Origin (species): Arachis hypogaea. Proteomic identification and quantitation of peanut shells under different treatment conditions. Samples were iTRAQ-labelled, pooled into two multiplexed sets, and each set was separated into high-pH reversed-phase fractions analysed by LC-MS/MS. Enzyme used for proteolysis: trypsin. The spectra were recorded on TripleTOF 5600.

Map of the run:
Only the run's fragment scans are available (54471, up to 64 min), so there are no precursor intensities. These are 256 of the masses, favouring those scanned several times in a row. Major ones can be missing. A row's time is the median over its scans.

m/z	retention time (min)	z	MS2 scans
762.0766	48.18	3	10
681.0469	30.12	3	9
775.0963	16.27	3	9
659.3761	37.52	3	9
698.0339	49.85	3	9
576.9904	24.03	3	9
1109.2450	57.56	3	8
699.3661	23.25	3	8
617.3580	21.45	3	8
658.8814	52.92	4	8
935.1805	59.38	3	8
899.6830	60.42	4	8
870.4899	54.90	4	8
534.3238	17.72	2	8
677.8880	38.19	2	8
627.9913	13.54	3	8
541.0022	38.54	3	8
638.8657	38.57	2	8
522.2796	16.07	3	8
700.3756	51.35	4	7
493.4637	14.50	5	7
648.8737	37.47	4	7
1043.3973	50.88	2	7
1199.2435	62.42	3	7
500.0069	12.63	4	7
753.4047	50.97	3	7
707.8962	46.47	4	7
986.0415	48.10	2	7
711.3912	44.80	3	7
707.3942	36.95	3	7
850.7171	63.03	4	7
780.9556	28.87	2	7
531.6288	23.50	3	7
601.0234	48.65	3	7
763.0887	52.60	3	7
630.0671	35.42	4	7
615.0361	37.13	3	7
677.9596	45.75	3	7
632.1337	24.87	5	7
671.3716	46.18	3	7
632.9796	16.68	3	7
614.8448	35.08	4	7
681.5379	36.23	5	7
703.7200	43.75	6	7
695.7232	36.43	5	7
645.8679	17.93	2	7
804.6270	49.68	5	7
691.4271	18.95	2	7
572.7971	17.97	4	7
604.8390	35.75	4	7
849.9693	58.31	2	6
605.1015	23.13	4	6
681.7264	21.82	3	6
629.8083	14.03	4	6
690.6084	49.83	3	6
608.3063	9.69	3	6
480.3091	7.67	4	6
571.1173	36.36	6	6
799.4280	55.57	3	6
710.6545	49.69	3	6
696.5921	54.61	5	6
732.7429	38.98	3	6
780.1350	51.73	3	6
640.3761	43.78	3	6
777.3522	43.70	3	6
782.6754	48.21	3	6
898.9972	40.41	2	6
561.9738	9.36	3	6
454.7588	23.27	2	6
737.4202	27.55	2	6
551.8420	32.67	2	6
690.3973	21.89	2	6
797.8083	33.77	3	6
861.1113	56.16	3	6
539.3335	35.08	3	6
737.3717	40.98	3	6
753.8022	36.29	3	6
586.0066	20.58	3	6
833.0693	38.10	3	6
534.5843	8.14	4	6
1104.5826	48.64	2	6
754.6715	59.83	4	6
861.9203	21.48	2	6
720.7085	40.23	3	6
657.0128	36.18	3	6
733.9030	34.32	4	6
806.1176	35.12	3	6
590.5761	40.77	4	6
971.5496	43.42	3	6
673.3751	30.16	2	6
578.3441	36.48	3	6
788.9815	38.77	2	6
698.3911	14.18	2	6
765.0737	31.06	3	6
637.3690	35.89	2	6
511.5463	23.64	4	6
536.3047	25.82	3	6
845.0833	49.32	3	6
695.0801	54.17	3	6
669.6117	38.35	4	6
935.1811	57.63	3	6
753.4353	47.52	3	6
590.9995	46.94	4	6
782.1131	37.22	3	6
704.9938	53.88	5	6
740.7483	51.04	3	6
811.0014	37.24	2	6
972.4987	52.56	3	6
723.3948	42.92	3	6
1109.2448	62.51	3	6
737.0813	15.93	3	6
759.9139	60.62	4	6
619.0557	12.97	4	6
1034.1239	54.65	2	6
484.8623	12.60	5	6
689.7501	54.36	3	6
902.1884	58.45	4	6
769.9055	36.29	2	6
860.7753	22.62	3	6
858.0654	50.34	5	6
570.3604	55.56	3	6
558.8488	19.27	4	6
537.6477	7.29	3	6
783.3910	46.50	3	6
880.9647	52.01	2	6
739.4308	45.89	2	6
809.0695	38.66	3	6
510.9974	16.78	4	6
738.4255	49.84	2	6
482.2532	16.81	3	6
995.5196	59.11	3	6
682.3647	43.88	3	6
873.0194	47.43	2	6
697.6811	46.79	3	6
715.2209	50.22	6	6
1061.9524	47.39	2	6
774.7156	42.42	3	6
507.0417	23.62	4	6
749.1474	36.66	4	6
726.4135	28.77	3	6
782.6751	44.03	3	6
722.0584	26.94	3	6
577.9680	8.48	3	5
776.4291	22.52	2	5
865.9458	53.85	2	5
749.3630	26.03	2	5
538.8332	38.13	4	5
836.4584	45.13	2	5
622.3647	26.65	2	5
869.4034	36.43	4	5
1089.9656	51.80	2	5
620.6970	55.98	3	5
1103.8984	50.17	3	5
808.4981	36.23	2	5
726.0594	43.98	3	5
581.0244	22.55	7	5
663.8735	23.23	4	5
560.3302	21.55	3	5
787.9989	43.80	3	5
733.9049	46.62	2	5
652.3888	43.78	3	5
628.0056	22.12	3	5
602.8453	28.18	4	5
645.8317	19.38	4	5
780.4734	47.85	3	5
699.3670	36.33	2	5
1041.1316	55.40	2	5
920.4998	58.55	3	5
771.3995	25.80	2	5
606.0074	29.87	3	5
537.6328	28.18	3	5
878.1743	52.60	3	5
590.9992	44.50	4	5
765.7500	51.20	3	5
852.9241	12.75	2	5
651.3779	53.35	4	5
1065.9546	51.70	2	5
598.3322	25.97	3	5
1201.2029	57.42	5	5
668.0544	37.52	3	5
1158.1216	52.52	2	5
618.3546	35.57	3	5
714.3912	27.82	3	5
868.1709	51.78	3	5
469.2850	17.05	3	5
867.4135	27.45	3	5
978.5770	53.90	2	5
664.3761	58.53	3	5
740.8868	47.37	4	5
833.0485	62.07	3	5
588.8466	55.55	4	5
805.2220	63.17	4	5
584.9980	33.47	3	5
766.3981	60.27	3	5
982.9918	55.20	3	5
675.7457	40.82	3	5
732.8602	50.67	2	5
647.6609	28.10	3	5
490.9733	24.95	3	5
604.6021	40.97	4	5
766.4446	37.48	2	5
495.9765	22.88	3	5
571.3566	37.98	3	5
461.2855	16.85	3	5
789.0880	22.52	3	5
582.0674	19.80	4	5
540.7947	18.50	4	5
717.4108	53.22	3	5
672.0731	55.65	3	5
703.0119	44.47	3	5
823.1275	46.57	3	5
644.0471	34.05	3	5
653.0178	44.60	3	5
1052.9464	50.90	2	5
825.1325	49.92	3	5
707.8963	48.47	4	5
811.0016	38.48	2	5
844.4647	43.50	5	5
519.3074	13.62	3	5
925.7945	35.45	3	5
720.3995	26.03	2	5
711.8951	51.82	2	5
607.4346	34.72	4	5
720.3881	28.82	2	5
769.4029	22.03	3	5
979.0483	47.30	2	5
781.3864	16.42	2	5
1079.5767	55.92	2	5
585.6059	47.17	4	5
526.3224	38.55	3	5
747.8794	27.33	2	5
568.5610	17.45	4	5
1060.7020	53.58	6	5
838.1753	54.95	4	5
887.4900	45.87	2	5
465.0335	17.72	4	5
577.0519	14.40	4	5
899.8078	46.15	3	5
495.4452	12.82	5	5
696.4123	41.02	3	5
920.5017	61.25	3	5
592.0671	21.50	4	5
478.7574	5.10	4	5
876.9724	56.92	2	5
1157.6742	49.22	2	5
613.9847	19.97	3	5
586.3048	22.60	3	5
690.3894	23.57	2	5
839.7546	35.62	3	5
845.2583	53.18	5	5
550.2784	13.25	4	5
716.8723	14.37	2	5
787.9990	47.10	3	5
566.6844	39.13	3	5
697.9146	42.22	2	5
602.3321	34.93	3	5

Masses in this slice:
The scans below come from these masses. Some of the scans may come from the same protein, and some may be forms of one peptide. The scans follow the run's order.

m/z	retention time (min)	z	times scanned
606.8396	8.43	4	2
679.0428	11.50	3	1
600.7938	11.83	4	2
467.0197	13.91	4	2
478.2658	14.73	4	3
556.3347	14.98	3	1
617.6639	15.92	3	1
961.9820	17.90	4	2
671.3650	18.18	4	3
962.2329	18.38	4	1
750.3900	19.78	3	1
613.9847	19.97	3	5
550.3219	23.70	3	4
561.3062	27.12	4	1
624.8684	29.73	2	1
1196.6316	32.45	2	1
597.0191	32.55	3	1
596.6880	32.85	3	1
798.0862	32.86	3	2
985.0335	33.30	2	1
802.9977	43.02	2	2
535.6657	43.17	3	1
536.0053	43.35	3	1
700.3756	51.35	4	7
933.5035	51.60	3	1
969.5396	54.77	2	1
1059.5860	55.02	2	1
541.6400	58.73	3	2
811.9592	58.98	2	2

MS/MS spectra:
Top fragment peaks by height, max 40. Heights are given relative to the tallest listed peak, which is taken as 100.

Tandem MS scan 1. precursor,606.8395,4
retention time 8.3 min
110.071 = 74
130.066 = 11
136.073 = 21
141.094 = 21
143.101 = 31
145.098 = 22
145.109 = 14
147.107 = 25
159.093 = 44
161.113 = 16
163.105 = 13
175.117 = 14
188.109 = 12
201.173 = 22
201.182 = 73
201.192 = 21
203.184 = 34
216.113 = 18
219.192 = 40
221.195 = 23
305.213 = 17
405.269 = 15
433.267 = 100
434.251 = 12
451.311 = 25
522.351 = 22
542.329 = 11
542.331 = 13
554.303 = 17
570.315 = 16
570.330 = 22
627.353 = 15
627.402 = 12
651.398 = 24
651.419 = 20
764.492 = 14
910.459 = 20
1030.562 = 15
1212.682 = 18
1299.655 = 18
Marked peaks: [(451.311, "y1"), (522.351, "y2"), (651.398, "y3"), (764.492, "y4"), (627.402, "y6++"), (433.267, "b1"), (570.330, "b2"), (627.353, "b3"), (554.303, "b9+++"), (910.459, "b5-NH3"), (405.269, "a1"), (542.331, "a2"), (110.071, "Imm-H"), (159.093, "Imm-W"), (305.213, "tag ion")]
Proposed peptides:
1. (itraq8)-QHGWNEDGK(itraq8)IEAK(itraq8) [99%]

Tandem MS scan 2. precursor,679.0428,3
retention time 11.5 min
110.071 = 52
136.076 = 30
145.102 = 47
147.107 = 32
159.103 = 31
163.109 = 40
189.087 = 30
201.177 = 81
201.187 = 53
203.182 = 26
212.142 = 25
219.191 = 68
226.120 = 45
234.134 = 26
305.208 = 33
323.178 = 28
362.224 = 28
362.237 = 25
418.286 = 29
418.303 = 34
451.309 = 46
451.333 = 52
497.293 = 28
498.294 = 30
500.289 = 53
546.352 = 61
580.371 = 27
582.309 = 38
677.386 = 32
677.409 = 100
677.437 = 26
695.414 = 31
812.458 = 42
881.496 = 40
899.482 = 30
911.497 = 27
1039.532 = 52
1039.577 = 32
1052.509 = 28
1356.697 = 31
Marked peaks: [(580.371, "y2"), (418.303, "b1"), (546.352, "b2"), (812.458, "b4"), (899.482, "b5"), (881.496, "b5-H2O"), (110.071, "Imm-H")]
Proposed peptides:
1. (itraq8)-IQHESISLNEEK(itraq8) [90%]

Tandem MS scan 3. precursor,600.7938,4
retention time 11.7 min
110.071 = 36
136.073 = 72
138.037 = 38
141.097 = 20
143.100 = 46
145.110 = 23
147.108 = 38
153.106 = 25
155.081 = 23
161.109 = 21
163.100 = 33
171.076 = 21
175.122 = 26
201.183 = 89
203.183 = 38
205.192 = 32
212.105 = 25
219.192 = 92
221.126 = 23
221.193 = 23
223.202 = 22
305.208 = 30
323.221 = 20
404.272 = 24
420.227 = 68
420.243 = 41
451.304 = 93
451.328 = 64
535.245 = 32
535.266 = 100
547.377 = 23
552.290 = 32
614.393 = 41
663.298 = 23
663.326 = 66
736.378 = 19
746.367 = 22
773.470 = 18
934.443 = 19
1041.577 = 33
Marked peaks: [(614.393, "y2"), (420.243, "b1"), (535.266, "b2"), (663.326, "b3"), (746.367, "b4-H2O"), (934.443, "b6-H2O"), (136.073, "Imm-Y")]
Proposed peptides:
1. (itraq8)-DDQTSTFTC(cam)PGGTNYK(itraq8) [90%]

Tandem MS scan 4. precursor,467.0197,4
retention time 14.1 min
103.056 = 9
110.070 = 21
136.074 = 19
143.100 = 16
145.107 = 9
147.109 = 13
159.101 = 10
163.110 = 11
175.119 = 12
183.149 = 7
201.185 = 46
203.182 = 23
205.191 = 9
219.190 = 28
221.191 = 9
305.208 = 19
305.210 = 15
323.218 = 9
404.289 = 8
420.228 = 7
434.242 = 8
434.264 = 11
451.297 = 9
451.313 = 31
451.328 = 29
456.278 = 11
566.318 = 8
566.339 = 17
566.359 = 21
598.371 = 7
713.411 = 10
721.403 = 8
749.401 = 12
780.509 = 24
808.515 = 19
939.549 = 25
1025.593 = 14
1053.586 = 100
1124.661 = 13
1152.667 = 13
Marked peaks: [(451.313, "y1"), (566.339, "y2"), (713.411, "y3"), (598.371, "b2"), (808.515, "b4"), (939.549, "b5"), (1053.586, "b6"), (1152.667, "b7"), (780.509, "a4"), (1025.593, "a6"), (1124.661, "a7"), (110.070, "Imm-H"), (305.210, "tag ion")]
Proposed peptides:
1. (itraq8)-HRPLMNVFDK(itraq8) [99%]

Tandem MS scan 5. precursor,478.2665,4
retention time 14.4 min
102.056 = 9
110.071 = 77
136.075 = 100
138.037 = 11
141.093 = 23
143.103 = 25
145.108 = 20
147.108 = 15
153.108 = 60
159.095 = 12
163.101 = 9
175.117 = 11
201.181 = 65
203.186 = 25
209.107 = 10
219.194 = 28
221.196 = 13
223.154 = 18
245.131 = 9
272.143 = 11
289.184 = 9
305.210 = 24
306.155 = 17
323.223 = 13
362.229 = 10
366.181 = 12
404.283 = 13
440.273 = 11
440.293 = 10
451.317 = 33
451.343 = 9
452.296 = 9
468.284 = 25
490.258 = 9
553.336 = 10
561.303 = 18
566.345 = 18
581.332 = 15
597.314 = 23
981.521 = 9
Marked peaks: [(451.317, "y1"), (566.345, "y2"), (468.284, "b1"), (597.314, "b2"), (440.273, "a1"), (306.155, "int. PAH"), (102.056, "Imm-E"), (110.071, "Imm-H"), (136.075, "Imm-Y"), (305.210, "tag ion")]
Proposed peptides:
1. (itraq8)-YETPAHIDIDK(itraq8) [90%]

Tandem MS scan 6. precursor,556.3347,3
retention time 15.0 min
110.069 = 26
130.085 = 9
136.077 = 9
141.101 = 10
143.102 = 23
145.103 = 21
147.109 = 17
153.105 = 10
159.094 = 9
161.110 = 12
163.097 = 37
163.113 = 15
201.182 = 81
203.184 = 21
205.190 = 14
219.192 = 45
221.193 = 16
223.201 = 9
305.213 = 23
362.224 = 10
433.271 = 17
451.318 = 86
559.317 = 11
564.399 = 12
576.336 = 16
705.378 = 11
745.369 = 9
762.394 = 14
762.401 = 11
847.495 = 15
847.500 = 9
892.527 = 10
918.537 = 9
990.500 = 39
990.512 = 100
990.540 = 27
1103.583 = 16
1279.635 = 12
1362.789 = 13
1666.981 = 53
Marked peaks: [(451.318, "y1"), (564.399, "y2"), (576.336, "b2"), (705.378, "b3"), (762.401, "b4"), (990.512, "b6"), (1103.583, "b7"), (745.369, "b4-NH3"), (1666.981, "parent"), (305.213, "tag ion")]
Proposed peptides:
1. (itraq8)-RDEGIDLLK(itraq8) [99%]

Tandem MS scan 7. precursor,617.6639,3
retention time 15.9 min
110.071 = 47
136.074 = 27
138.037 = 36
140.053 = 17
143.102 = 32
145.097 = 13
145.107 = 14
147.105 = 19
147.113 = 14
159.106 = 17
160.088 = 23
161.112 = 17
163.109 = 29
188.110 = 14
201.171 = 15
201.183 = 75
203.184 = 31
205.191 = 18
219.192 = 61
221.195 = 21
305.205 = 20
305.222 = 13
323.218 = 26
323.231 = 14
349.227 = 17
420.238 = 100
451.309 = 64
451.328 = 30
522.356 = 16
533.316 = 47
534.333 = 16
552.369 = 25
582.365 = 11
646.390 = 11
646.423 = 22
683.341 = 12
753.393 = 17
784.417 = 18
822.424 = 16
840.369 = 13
Marked peaks: nothing assigned
Proposed peptides: none found

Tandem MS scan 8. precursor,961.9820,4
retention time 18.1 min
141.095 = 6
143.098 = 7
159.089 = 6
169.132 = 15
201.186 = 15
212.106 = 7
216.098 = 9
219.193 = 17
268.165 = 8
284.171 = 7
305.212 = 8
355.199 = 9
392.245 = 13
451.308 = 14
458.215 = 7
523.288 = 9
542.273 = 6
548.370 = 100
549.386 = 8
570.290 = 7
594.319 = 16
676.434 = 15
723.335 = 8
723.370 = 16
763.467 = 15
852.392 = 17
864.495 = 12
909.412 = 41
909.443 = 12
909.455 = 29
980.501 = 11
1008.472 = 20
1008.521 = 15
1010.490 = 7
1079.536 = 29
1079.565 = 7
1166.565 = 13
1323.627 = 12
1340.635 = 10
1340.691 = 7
Marked peaks: [(548.370, "y2"), (676.434, "y4"), (763.467, "y5"), (864.495, "y6"), (392.245, "b1"), (523.288, "b2"), (594.319, "b3"), (723.370, "b4"), (852.392, "b5"), (909.443, "b6"), (1079.536, "b8"), (1166.565, "b9"), (1340.635, "b11"), (216.098, "int. SQ"), (268.165, "int. PVA"), (355.199, "int. SPVA"), (570.290, "int. PVASQS"), (305.212, "tag ion")]
Proposed peptides:
1. (itraq8)-SMAEEGVASSSPVASQSSQGAN(deam)GLSEVQTSGAPK(itraq8) [60%]
2. (itraq8)-SMAEEGVASSSPVASQSSQGANGLSEVQTSGAPK(itraq8) selected as M+1 [20%]
The 1 Da shift has two readings: isotope or deamidation.

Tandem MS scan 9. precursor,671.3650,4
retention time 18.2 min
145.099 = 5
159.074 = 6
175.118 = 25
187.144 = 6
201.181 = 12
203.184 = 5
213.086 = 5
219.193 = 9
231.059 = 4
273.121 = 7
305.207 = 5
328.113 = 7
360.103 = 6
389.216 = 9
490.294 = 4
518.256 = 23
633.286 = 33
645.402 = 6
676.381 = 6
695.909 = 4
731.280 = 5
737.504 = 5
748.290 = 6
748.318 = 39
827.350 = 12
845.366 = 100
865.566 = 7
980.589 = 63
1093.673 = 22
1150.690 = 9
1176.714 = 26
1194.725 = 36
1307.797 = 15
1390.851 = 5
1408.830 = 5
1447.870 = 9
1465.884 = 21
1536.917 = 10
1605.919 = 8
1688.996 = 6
Marked peaks: [(175.118, "y1"), (389.216, "y3"), (518.256, "y4"), (633.286, "y5"), (748.318, "y6"), (845.366, "y7"), (737.504, "b1"), (865.566, "b2"), (980.589, "b3"), (1093.673, "b4"), (1194.725, "b5"), (1307.797, "b6"), (1465.884, "b8"), (1536.917, "b9"), (273.121, "y2-NH3"), (731.280, "y6-NH3"), (827.350, "y7-H2O"), (1176.714, "b5-H2O"), (645.402, "b6-H2O++"), (1390.851, "b7-H2O"), (1447.870, "b8-H2O"), (1605.919, "b10-H2O"), (159.074, "int. TG"), (213.086, "int. PN(deam)"), (231.059, "int. N(deam)D"), (328.113, "int. PN(deam)D"), (360.103, "int. N(deam)DE")]
Proposed peptides:
1. (itraq8)-K(itraq8)QDITITGASTLPN(deam)DEVDR [90%]

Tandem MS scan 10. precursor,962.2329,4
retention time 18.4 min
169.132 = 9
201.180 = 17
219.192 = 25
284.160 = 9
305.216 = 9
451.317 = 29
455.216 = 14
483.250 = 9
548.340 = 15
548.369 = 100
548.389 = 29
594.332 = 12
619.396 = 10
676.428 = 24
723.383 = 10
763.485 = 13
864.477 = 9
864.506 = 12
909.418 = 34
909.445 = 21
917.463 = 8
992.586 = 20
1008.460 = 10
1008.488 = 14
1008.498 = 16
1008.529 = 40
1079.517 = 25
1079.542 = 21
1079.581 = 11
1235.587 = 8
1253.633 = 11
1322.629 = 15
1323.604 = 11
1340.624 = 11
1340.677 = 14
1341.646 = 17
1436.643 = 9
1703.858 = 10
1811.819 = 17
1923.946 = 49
Marked peaks: [(451.317, "y1"), (548.369, "y2"), (619.396, "y3"), (676.428, "y4"), (864.506, "y6"), (1253.633, "y23++"), (1340.677, "y25++"), (594.332, "b3"), (909.418, "b6"), (1008.498, "b7"), (1079.542, "b8"), (1340.624, "b11"), (1703.858, "y15-NH3"), (1235.587, "b10-H2O"), (1322.629, "b11-H2O"), (284.160, "int. SPV")]
Proposed peptides:
1. (itraq8)-SMAEEGVASSSPVASQ(deam)SSQGAN(deam)GLSEVQTSGAPK(itraq8) [20%]
2. (itraq8)-SMAEEGVASSSPVASQSSQ(deam)GAN(deam)GLSEVQTSGAPK(itraq8) [20%]
3. (itraq8)-SMAEEGVASSSPVASQSSQGAN(deam)GLSEVQ(deam)TSGAPK(itraq8) [20%]
4. (itraq8)-SMAEEGVASSSPVASQ(deam)SSQGANGLSEVQTSGAPK(itraq8) selected as M+1 [10%]

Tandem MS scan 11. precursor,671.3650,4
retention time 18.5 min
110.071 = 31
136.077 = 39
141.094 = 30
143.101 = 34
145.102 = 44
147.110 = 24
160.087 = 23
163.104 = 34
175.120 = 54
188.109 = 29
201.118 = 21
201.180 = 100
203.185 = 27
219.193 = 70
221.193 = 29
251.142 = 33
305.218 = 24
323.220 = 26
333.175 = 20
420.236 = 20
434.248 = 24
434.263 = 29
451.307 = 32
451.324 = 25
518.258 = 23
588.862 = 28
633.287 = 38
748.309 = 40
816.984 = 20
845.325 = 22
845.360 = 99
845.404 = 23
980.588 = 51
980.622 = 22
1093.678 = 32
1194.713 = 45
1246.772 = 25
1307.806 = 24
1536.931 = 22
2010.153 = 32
Same precursor as scan 9 and at about the same time. The peaks in common include that scan's b5, b6, b9, y1, y4, y5, y6 and y7.
Marked peaks: [(175.120, "y1"), (518.258, "y4"), (633.287, "y5"), (748.309, "y6"), (845.360, "y7"), (980.588, "b3"), (1093.678, "b4"), (1194.713, "b5"), (1307.806, "b6"), (1536.931, "b9"), (588.862, "b5-H2O++")]
Proposed peptides:
1. (itraq8)-K(itraq8)QDITITGASTLPN(deam)DEVDR [99%]

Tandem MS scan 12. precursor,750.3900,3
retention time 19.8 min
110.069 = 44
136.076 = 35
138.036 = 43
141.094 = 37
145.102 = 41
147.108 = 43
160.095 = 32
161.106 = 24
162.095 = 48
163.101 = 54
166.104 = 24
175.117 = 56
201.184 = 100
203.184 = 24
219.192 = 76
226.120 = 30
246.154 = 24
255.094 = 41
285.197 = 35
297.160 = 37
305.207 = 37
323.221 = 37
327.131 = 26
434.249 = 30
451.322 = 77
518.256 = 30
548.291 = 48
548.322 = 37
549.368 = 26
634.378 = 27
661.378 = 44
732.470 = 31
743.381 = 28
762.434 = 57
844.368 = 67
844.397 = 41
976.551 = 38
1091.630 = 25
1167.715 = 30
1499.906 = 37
Marked peaks: [(175.117, "y1"), (518.256, "y4"), (844.368, "y7"), (548.291, "b2"), (661.378, "b3"), (762.434, "b4"), (976.551, "b6"), (305.207, "tag ion")]
Proposed peptides:
1. (itraq8)-QDITITGASTLPNDEVDR [90%]

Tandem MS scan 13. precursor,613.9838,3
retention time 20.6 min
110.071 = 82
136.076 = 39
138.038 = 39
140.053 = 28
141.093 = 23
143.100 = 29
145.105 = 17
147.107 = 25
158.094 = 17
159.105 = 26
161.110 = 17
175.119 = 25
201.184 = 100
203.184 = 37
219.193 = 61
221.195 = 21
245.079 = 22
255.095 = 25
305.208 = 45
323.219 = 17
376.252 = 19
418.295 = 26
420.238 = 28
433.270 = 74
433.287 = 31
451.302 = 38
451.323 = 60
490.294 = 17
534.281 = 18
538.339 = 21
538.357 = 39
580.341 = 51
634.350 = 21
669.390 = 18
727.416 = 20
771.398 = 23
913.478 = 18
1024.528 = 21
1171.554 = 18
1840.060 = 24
Marked peaks: [(451.323, "y1"), (538.357, "y2"), (669.390, "y3"), (433.270, "b1"), (580.341, "b2"), (727.416, "b3"), (913.478, "b5"), (1171.554, "b7")]
Proposed peptides:
1. (itraq8)-QFFADEEMSK(itraq8) [99%]

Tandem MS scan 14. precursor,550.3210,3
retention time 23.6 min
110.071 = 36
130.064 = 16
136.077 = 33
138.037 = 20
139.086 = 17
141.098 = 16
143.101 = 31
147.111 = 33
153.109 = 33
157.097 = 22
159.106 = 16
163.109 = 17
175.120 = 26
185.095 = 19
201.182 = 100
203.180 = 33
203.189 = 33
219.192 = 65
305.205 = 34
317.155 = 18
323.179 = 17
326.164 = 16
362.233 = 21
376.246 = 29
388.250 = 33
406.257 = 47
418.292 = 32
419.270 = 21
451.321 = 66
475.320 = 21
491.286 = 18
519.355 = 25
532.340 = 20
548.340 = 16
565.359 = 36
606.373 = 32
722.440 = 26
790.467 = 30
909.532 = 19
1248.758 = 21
Marked peaks: [(451.321, "y1"), (565.359, "y2"), (406.257, "b1"), (519.355, "b2"), (606.373, "b3"), (790.467, "b5"), (548.340, "y2-NH3")]
Proposed peptides:
1. (itraq8)-TISPSFFNK(itraq8) [99%]

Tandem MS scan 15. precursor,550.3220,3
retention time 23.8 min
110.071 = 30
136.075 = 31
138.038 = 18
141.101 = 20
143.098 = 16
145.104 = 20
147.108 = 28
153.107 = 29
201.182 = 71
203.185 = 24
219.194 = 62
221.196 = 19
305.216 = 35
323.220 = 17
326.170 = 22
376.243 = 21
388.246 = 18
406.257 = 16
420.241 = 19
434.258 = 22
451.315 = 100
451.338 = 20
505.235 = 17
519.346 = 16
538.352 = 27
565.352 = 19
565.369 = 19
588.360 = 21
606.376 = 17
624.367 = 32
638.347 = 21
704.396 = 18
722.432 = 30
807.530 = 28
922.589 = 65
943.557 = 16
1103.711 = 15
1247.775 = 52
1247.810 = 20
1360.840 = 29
Same precursor as scan 14 and at about the same time. Recurring here: scan 14's b1, b2, b3, y1 and y2.
Marked peaks: [(451.315, "y1"), (565.369, "y2"), (406.257, "b1"), (519.346, "b2"), (606.376, "b3"), (588.360, "b3-H2O")]
Proposed peptides:
1. (itraq8)-TISPSFFNK(itraq8) [99%]

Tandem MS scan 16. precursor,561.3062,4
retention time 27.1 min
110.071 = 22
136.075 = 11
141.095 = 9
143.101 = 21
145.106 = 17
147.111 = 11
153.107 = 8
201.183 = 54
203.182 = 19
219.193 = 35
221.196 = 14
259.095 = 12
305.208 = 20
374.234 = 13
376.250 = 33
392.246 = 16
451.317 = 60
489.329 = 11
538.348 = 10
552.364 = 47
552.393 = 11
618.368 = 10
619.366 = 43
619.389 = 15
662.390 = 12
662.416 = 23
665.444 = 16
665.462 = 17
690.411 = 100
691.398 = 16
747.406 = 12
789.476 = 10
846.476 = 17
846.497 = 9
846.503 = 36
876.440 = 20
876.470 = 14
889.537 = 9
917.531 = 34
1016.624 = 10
Marked peaks: [(451.317, "y1"), (552.364, "y2"), (876.440, "y13++"), (376.250, "b1"), (489.329, "b2"), (789.476, "b5"), (136.075, "Imm-Y")]
Proposed peptides:
1. (itraq8)-AISGRASEYC(cam)STTTK(itraq8) selected as M+2 [25%]
2. (itraq8)-GMHLAPTFEVPSMSK(itraq8) selected as M+2 [25%]
Different peptides fit this precursor.

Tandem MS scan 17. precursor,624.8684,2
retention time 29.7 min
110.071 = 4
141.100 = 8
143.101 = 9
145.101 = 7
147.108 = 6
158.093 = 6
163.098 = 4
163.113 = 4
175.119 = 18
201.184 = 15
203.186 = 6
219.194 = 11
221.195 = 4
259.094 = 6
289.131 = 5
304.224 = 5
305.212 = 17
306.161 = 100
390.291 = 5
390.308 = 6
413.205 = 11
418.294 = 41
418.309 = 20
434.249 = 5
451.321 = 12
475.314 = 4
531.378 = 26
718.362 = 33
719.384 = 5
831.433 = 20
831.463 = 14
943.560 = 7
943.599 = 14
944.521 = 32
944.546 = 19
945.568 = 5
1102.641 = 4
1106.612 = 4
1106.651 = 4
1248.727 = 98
Marked peaks: [(175.119, "y1"), (306.161, "y2"), (718.362, "y6"), (831.433, "y7"), (418.294, "b1"), (531.378, "b2"), (943.560, "b6"), (158.093, "y1-NH3"), (289.131, "y2-NH3"), (390.308, "a1"), (1248.727, "parent"), (305.212, "tag ion")]
Proposed peptides:
1. (itraq8)-ILPSLDMR [60%]
2. (itraq8)-LLPSLDMR [30%]
These differ only by I and L, which have the same mass.

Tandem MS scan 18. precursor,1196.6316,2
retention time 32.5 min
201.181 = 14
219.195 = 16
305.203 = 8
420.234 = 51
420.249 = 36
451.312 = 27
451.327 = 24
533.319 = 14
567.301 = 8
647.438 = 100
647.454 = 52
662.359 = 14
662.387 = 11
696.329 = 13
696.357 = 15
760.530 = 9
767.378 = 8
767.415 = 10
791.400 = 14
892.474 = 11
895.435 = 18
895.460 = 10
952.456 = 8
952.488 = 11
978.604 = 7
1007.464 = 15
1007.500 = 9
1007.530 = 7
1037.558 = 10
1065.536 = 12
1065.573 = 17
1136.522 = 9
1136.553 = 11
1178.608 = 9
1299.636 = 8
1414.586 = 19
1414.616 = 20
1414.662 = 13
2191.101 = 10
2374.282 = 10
Marked peaks: [(451.312, "y1"), (647.438, "y3"), (760.530, "y4"), (420.234, "b1"), (533.319, "b2"), (662.359, "b3"), (791.400, "b4"), (892.474, "b5"), (1007.500, "b6"), (1136.522, "b7"), (1414.616, "b9")]
Proposed peptides:
1. (itraq8)-DIEETDEYDFAIPVK(itraq8) [99%]

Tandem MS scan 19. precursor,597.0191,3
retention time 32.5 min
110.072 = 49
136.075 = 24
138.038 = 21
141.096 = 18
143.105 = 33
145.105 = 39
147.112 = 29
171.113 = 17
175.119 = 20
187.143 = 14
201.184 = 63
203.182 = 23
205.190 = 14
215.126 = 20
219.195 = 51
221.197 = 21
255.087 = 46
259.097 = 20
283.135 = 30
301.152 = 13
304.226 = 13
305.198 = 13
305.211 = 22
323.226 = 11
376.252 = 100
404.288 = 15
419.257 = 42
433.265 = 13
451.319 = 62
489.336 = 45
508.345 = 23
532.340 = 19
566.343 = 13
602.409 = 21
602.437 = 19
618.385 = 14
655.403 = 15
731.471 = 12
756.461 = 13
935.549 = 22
Marked peaks: [(451.319, "y1"), (508.345, "y2"), (655.403, "y3"), (756.461, "y4"), (376.252, "b1"), (489.336, "b2"), (602.409, "b3"), (935.549, "b6"), (731.471, "b4-H2O"), (305.211, "tag ion")]
Proposed peptides:
1. (itraq8)-AILFGEPTFGK(itraq8) selected as M+1 [99%]

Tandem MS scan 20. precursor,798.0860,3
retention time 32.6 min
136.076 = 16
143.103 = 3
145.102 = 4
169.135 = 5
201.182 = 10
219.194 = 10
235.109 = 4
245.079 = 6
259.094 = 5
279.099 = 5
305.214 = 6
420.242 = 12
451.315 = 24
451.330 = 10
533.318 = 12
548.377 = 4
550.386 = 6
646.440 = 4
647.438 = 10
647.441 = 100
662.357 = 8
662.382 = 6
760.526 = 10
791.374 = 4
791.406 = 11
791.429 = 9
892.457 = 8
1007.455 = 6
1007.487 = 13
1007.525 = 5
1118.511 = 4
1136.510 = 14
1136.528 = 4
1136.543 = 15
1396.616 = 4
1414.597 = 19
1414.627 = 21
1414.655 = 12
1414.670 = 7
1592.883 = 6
The same neutral mass as scan 18, at another charge and at about the same time. Shared peaks include that scan's b4, b5, b6, b7, b9, y1, y3 and y4.
Marked peaks: [(451.315, "y1"), (550.386, "y2"), (647.438, "y3"), (760.526, "y4"), (420.242, "b1"), (533.318, "b2"), (662.357, "b3"), (791.406, "b4"), (892.457, "b5"), (1007.487, "b6"), (1136.528, "b7"), (1414.627, "b9"), (1118.511, "b7-H2O"), (1396.616, "b9-H2O"), (136.076, "Imm-Y"), (305.214, "tag ion")]
Proposed peptides:
1. (itraq8)-DIEETDEYDFAIPVK(itraq8) [99%]

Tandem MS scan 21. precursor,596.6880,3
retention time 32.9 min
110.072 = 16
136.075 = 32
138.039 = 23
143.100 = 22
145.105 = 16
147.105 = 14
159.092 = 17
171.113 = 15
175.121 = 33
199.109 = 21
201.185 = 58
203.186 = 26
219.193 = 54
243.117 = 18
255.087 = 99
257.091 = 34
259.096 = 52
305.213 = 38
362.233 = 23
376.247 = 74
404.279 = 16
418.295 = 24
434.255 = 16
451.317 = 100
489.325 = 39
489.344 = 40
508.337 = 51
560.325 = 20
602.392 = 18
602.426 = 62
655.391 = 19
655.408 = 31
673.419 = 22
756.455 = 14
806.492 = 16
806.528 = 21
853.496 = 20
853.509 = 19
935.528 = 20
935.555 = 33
Marked peaks: [(451.317, "y1"), (508.337, "y2"), (655.408, "y3"), (756.455, "y4"), (853.509, "y5"), (376.247, "b1"), (489.325, "b2"), (602.426, "b3"), (806.492, "b5"), (935.555, "b6"), (305.213, "tag ion")]
Proposed peptides:
1. (itraq8)-AILFGEPTFGK(itraq8) [99%]

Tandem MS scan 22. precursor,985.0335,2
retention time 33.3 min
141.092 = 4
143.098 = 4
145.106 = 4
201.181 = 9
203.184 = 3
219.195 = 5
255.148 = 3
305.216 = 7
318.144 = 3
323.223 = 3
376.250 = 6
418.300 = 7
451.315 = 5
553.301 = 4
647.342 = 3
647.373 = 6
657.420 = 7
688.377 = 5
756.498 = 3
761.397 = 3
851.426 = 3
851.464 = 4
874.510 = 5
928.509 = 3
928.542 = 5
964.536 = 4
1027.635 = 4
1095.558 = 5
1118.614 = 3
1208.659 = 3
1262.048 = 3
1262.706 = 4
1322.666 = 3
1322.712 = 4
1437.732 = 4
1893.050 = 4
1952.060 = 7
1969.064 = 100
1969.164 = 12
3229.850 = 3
Marked peaks: [(688.377, "y6"), (851.426, "y7"), (964.536, "y8"), (1095.558, "y9"), (1208.659, "y10"), (1322.712, "y11"), (1437.732, "y12"), (418.300, "b1"), (647.373, "b3"), (761.397, "b4"), (874.510, "b5"), (1118.614, "b7"), (255.148, "y2-NH3"), (1969.064, "parent"), (305.216, "tag ion")]
Proposed peptides:
1. (itraq8)-INDNLMIYPGYVPR [99%]

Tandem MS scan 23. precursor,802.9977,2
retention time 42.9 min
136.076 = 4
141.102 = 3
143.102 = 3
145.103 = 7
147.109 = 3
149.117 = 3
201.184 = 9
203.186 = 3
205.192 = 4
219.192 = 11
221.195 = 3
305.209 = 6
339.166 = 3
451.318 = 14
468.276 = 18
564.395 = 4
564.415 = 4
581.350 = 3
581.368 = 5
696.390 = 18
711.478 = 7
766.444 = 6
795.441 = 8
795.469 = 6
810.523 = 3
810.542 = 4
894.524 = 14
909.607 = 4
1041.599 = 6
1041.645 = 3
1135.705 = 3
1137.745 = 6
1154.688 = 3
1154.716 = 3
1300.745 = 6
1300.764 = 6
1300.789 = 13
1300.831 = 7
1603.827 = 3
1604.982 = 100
Marked peaks: [(451.318, "y1"), (564.395, "y2"), (711.478, "y3"), (810.542, "y4"), (909.607, "y5"), (468.276, "b1"), (581.368, "b2"), (696.390, "b3"), (795.469, "b4"), (894.524, "b5"), (1041.599, "b6"), (1154.688, "b7"), (136.076, "Imm-Y")]
Proposed peptides:
1. (itraq8)-YLDVVFLK(itraq8) [99%]

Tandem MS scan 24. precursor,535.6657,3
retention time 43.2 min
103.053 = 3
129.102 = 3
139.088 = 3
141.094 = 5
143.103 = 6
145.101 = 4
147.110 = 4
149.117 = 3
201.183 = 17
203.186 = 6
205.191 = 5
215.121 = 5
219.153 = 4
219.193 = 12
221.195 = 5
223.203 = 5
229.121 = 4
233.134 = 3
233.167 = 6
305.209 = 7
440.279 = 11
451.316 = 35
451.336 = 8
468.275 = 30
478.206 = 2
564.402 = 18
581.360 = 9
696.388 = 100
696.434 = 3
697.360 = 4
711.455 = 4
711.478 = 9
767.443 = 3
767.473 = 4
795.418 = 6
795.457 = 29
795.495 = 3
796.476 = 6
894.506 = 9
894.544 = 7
Same neutral mass as scan 23, at another charge and at about the same time. Shared peaks include scan 23's b1, b2, b3, b4, y1, y2 and y3.
Marked peaks: [(451.316, "y1"), (564.402, "y2"), (711.478, "y3"), (468.275, "b1"), (581.360, "b2"), (696.388, "b3"), (795.457, "b4"), (440.279, "a1")]
Proposed peptides:
1. (itraq8)-YLDVVFLK(itraq8) [99%]

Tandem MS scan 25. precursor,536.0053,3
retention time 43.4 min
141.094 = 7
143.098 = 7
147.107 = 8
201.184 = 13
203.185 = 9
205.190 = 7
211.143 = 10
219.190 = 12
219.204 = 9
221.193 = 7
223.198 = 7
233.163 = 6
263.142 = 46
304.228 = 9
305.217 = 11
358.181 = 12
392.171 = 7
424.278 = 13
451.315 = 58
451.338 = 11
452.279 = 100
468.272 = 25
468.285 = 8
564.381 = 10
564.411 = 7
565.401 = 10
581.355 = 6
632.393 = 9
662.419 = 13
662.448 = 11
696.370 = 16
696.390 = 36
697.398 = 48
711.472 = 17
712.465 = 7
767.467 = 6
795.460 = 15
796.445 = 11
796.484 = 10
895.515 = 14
Marked peaks: [(451.315, "y1"), (564.411, "y2"), (711.472, "y3"), (468.272, "b1"), (581.355, "b2"), (696.390, "b3"), (795.460, "b4"), (767.467, "a4"), (697.398, "b3 iso1")]
Proposed peptides:
1. (itraq8)-YLDVVFLK(itraq8) selected as M+1 [99%]

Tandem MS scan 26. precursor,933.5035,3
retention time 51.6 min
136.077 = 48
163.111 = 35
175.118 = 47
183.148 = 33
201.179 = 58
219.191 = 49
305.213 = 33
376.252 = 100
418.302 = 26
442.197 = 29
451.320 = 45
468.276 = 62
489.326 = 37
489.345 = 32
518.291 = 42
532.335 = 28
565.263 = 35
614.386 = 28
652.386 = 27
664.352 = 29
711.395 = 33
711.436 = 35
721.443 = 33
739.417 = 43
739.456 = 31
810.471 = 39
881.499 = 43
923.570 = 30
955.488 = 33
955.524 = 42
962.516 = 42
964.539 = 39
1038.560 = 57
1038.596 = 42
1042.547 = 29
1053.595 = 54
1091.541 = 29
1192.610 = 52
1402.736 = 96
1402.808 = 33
Marked peaks: [(175.118, "y1"), (565.263, "y4"), (664.352, "y5"), (962.516, "y8"), (1091.541, "y9"), (1192.610, "y10"), (1402.736, "y12"), (376.252, "b1"), (489.326, "b2"), (652.386, "b3"), (739.417, "b4"), (1038.560, "b7"), (136.077, "Imm-Y"), (305.213, "tag ion")]
Proposed peptides:
1. (itraq8)-AIYSIADISGTPLTEGQIVNFER [98%]

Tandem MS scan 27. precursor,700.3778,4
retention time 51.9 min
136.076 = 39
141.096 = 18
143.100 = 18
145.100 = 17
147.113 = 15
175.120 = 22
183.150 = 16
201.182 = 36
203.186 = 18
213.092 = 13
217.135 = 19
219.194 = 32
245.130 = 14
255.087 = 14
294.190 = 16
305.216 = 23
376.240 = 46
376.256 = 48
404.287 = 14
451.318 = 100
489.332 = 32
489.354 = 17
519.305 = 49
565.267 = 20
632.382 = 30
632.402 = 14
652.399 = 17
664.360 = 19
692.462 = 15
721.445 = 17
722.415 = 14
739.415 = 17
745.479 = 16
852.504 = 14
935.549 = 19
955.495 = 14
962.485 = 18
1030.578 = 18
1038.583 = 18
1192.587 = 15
Same neutral mass as scan 26, in a different charge state and at about the same time. The peaks in common include scan 26's b1, b2, b3, b4, b7, y1, y4 and y10.
Marked peaks: [(175.120, "y1"), (565.267, "y4"), (1192.587, "y10"), (376.256, "b1"), (489.332, "b2"), (652.399, "b3"), (739.415, "b4"), (852.504, "b5"), (1038.583, "b7"), (136.076, "Imm-Y")]
Proposed peptides:
1. (itraq8)-AIYSIADISGTPLTEGQIVNFER [90%]

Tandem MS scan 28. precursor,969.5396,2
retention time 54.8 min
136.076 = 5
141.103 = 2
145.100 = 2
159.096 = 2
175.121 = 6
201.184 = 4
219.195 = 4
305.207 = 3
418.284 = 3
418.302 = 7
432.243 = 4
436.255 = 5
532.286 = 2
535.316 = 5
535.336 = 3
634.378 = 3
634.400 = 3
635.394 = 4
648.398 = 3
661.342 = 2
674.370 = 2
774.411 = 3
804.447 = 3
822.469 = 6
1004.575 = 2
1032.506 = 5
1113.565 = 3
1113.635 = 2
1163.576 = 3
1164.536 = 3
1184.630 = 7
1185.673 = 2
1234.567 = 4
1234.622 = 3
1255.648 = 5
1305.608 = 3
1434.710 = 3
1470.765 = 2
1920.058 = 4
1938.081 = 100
Marked peaks: [(175.121, "y1"), (432.243, "y3"), (674.370, "y5"), (418.302, "b1"), (648.398, "b3"), (1004.575, "b6"), (1938.081, "parent"), (159.096, "Imm-W")]
Proposed peptides:
1. (itraq8)-LTEENLLFLEAWR [85%]

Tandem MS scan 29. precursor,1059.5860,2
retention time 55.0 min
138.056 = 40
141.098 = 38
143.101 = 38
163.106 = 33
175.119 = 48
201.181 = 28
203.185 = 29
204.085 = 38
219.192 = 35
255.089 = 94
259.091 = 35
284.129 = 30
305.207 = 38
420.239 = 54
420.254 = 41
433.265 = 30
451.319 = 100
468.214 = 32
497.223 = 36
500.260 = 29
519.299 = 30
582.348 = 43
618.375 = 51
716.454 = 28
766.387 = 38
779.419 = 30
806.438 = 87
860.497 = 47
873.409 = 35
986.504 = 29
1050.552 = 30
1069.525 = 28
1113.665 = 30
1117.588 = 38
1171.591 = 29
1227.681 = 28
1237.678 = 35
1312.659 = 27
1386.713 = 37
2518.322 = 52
Marked peaks: [(175.119, "y1"), (500.260, "y4"), (873.409, "y7"), (986.504, "y8"), (1386.713, "y12"), (420.239, "b1"), (519.299, "b2"), (618.375, "b3"), (860.497, "b5"), (1113.665, "b8-H2O"), (1050.552, "parent-NH3++")]
Proposed peptides:
1. (itraq8)-DVVIEALSLFPENNPR selected as M+1 [50%]
2. (itraq8)-DVVLEALSLFPENNPR selected as M+1 [50%]
These differ only by I and L, which have the same mass.

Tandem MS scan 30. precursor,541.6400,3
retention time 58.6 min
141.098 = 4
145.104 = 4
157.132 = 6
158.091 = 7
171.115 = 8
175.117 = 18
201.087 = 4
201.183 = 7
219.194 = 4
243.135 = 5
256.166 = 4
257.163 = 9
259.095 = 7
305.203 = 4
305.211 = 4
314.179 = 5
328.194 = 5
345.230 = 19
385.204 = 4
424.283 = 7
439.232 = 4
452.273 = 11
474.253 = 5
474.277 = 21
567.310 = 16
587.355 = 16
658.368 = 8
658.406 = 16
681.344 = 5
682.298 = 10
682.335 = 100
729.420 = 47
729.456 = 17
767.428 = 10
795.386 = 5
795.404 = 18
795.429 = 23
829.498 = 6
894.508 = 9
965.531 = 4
Marked peaks: [(175.117, "y1"), (345.230, "y3"), (587.355, "y5"), (729.420, "y7"), (452.273, "b1"), (567.310, "b2"), (682.335, "b3"), (795.429, "b4"), (965.531, "b6"), (158.091, "y1-NH3"), (257.163, "y2-NH3"), (328.194, "y3-NH3"), (424.283, "a1"), (767.428, "a4"), (171.115, "int. VA"), (201.087, "int. EA"), (243.135, "int. IE"), (256.166, "int. AAI")]
Proposed peptides:
1. (itraq8)-FDDLVAAIEAVR [99%]

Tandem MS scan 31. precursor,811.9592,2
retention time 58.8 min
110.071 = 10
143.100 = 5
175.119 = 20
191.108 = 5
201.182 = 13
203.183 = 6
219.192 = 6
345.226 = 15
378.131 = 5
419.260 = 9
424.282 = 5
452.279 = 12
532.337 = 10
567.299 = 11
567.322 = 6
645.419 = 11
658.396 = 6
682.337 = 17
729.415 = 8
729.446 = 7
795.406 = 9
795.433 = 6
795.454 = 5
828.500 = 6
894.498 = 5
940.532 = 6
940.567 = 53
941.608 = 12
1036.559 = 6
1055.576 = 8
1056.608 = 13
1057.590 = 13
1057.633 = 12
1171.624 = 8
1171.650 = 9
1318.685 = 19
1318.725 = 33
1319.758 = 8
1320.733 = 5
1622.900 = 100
The same neutral mass as scan 30, in a different charge state and at about the same time. Shared peaks include scan 30's b1, b2, b3, y1, y3 and y7.
Marked peaks: [(175.119, "y1"), (345.226, "y3"), (658.396, "y6"), (729.415, "y7"), (828.500, "y8"), (1056.608, "y10"), (1171.624, "y11"), (452.279, "b1"), (567.299, "b2"), (682.337, "b3"), (795.406, "b4"), (894.498, "b5"), (1036.559, "b7"), (424.282, "a1"), (1622.900, "parent")]
Proposed peptides:
1. (itraq8)-FDDLVAAIEAVR [99%]

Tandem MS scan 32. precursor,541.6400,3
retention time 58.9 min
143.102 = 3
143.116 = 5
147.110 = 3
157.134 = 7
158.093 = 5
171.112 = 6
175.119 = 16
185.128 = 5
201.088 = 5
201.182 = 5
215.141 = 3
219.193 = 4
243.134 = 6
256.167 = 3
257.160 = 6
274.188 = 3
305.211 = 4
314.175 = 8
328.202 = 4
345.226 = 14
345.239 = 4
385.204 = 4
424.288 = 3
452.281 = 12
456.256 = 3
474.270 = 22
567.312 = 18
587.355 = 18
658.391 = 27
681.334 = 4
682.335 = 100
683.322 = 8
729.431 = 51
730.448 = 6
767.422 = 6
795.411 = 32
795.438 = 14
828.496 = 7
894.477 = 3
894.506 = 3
Same precursor as scan 30 and at about the same time. Recurring here: scan 30's b1, b2, b3, b4, y1, y3, y5 and y7.
Marked peaks: [(175.119, "y1"), (274.188, "y2"), (345.226, "y3"), (474.270, "y4"), (587.355, "y5"), (658.391, "y6"), (729.431, "y7"), (828.496, "y8"), (452.281, "b1"), (567.312, "b2"), (682.335, "b3"), (795.411, "b4"), (894.477, "b5"), (158.093, "y1-NH3"), (257.160, "y2-NH3"), (328.202, "y3-NH3"), (456.256, "y4-H2O"), (424.288, "a1"), (767.422, "a4"), (157.134, "int. AI-CO"), (171.112, "int. VA"), (185.128, "int. AI"), (201.088, "int. EA"), (215.141, "int. IE-CO"), (243.134, "int. IE"), (256.167, "int. AAI"), (314.175, "int. AIE"), (305.211, "tag ion")]
Proposed peptides:
1. (itraq8)-FDDLVAAIEAVR [99%]

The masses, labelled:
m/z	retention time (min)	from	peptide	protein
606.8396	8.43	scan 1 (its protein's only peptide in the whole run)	(itraq8)-QHGWNEDGK(itraq8)IEAK(itraq8)	Arf-GAP domain-containing protein (A0A445EVC7) (rests on one peptide)
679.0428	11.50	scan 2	(itraq8)-IQHESISLNEEK(itraq8)	Proton pump-interactor (A0A444Y454)
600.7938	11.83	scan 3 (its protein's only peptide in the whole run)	(itraq8)-DDQTSTFTC(cam)PGGTNYK(itraq8)	Thaumatin-like protein (A0A445EIQ1) (rests on one peptide)
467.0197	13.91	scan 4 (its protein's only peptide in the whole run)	(itraq8)-HRPLMNVFDK(itraq8)	Uncharacterized protein (A0A444WRN4) (rests on one peptide)
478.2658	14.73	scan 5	(itraq8)-YETPAHIDIDK(itraq8)	C-terminal processing peptidase (A0A444XR21)
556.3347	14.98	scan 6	(itraq8)-RDEGIDLLK(itraq8)	Uncharacterized protein (A0A444ZC42)
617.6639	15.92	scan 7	not assigned	-
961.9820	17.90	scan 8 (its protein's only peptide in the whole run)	(itraq8)-SMAEEGVASSSPVASQSSQGAN(deam)GLSEVQTSGAPK(itraq8) (uncertain)	Arf-GAP domain-containing protein (A0A445EVC7), if the peptide is right (rests on one peptide)
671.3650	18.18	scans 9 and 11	(itraq8)-K(itraq8)QDITITGASTLPN(deam)DEVDR	Uncharacterized protein (A0A444ZC42)
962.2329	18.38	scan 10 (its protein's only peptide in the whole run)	(itraq8)-SMAEEGVASSSPVASQ(deam)SSQGAN(deam)GLSEVQTSGAPK(itraq8) (only a guess)	Arf-GAP domain-containing protein (A0A445EVC7), if the peptide is right (rests on one peptide)
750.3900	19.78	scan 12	(itraq8)-QDITITGASTLPNDEVDR	Uncharacterized protein (A0A444ZC42)
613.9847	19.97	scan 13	(itraq8)-QFFADEEMSK(itraq8)	ycf2
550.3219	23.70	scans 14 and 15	(itraq8)-TISPSFFNK(itraq8)	ycf2
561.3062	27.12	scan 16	(itraq8)-AISGRASEYC(cam)STTTK(itraq8) selected as M+2 (only a guess)	-
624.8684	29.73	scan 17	(itraq8)-ILPSLDMR (I or L uncertain)	Proton pump-interactor (A0A444Y454)
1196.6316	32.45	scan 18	(itraq8)-DIEETDEYDFAIPVK(itraq8)	Proton pump-interactor (A0A444Y454)
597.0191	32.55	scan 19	(itraq8)-AILFGEPTFGK(itraq8) selected as M+1	C-terminal processing peptidase (A0A444XR21)
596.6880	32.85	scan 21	(itraq8)-AILFGEPTFGK(itraq8)	C-terminal processing peptidase (A0A444XR21)
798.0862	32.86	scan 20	(itraq8)-DIEETDEYDFAIPVK(itraq8)	Proton pump-interactor (A0A444Y454)
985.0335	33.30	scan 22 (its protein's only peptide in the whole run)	(itraq8)-INDNLMIYPGYVPR	Hydroxyproline O-arabinosyltransferase-like domain-containing protein (A0A445B210) (rests on one peptide)
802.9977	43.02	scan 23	(itraq8)-YLDVVFLK(itraq8)	Thioredoxin domain-containing protein (A0A445DCK7)
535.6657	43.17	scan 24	(itraq8)-YLDVVFLK(itraq8)	Thioredoxin domain-containing protein (A0A445DCK7)
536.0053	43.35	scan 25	(itraq8)-YLDVVFLK(itraq8) selected as M+1	Thioredoxin domain-containing protein (A0A445DCK7)
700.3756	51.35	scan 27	(itraq8)-AIYSIADISGTPLTEGQIVNFER	ycf2
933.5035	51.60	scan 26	(itraq8)-AIYSIADISGTPLTEGQIVNFER	ycf2
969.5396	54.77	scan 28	(itraq8)-LTEENLLFLEAWR	C-terminal processing peptidase (A0A444XR21)
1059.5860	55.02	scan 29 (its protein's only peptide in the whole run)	(itraq8)-DVVIEALSLFPENNPR selected as M+1 (I or L uncertain)	Acyl-activating enzyme 6 (A0A444YYL4) (rests on one peptide)
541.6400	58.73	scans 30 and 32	(itraq8)-FDDLVAAIEAVR	Thioredoxin domain-containing protein (A0A445DCK7)
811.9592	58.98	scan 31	(itraq8)-FDDLVAAIEAVR	Thioredoxin domain-containing protein (A0A445DCK7)

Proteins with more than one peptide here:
- Scans 2, 17, 18 and 20: 3 peptides of Proton pump-interactor (Ahy_B08g092608, A0A444Y454). These scans cover residues 224-235, 396-403 and 474-488 of its 654 residues.
- Scans 5, 19, 21 and 28: 3 peptides of C-terminal processing peptidase (Ahy_B09g098322, A0A444XR21). These scans cover residues 142-154, 447-457 and 479-489 of its 530 residues.
- Scans 6, 9, 11 and 12: 3 peptides of Uncharacterized protein (Ahy_B04g069270, A0A444ZC42). These scans cover residues 308-316 and 558-576 of its 842 residues.
- Scans 13, 14, 15, 26 and 27: 3 peptides of Protein Ycf2 (ycf2, A0A158UT93). These scans cover residues 956-964, 1129-1151 and 2179-2188 of its 2289 residues.
- Scans 23, 24, 25, 30, 31 and 32: 2 peptides of Thioredoxin domain-containing protein (Ahy_A04g018021, A0A445DCK7). These scans cover residues 128-135 and 174-185 of its 187 residues.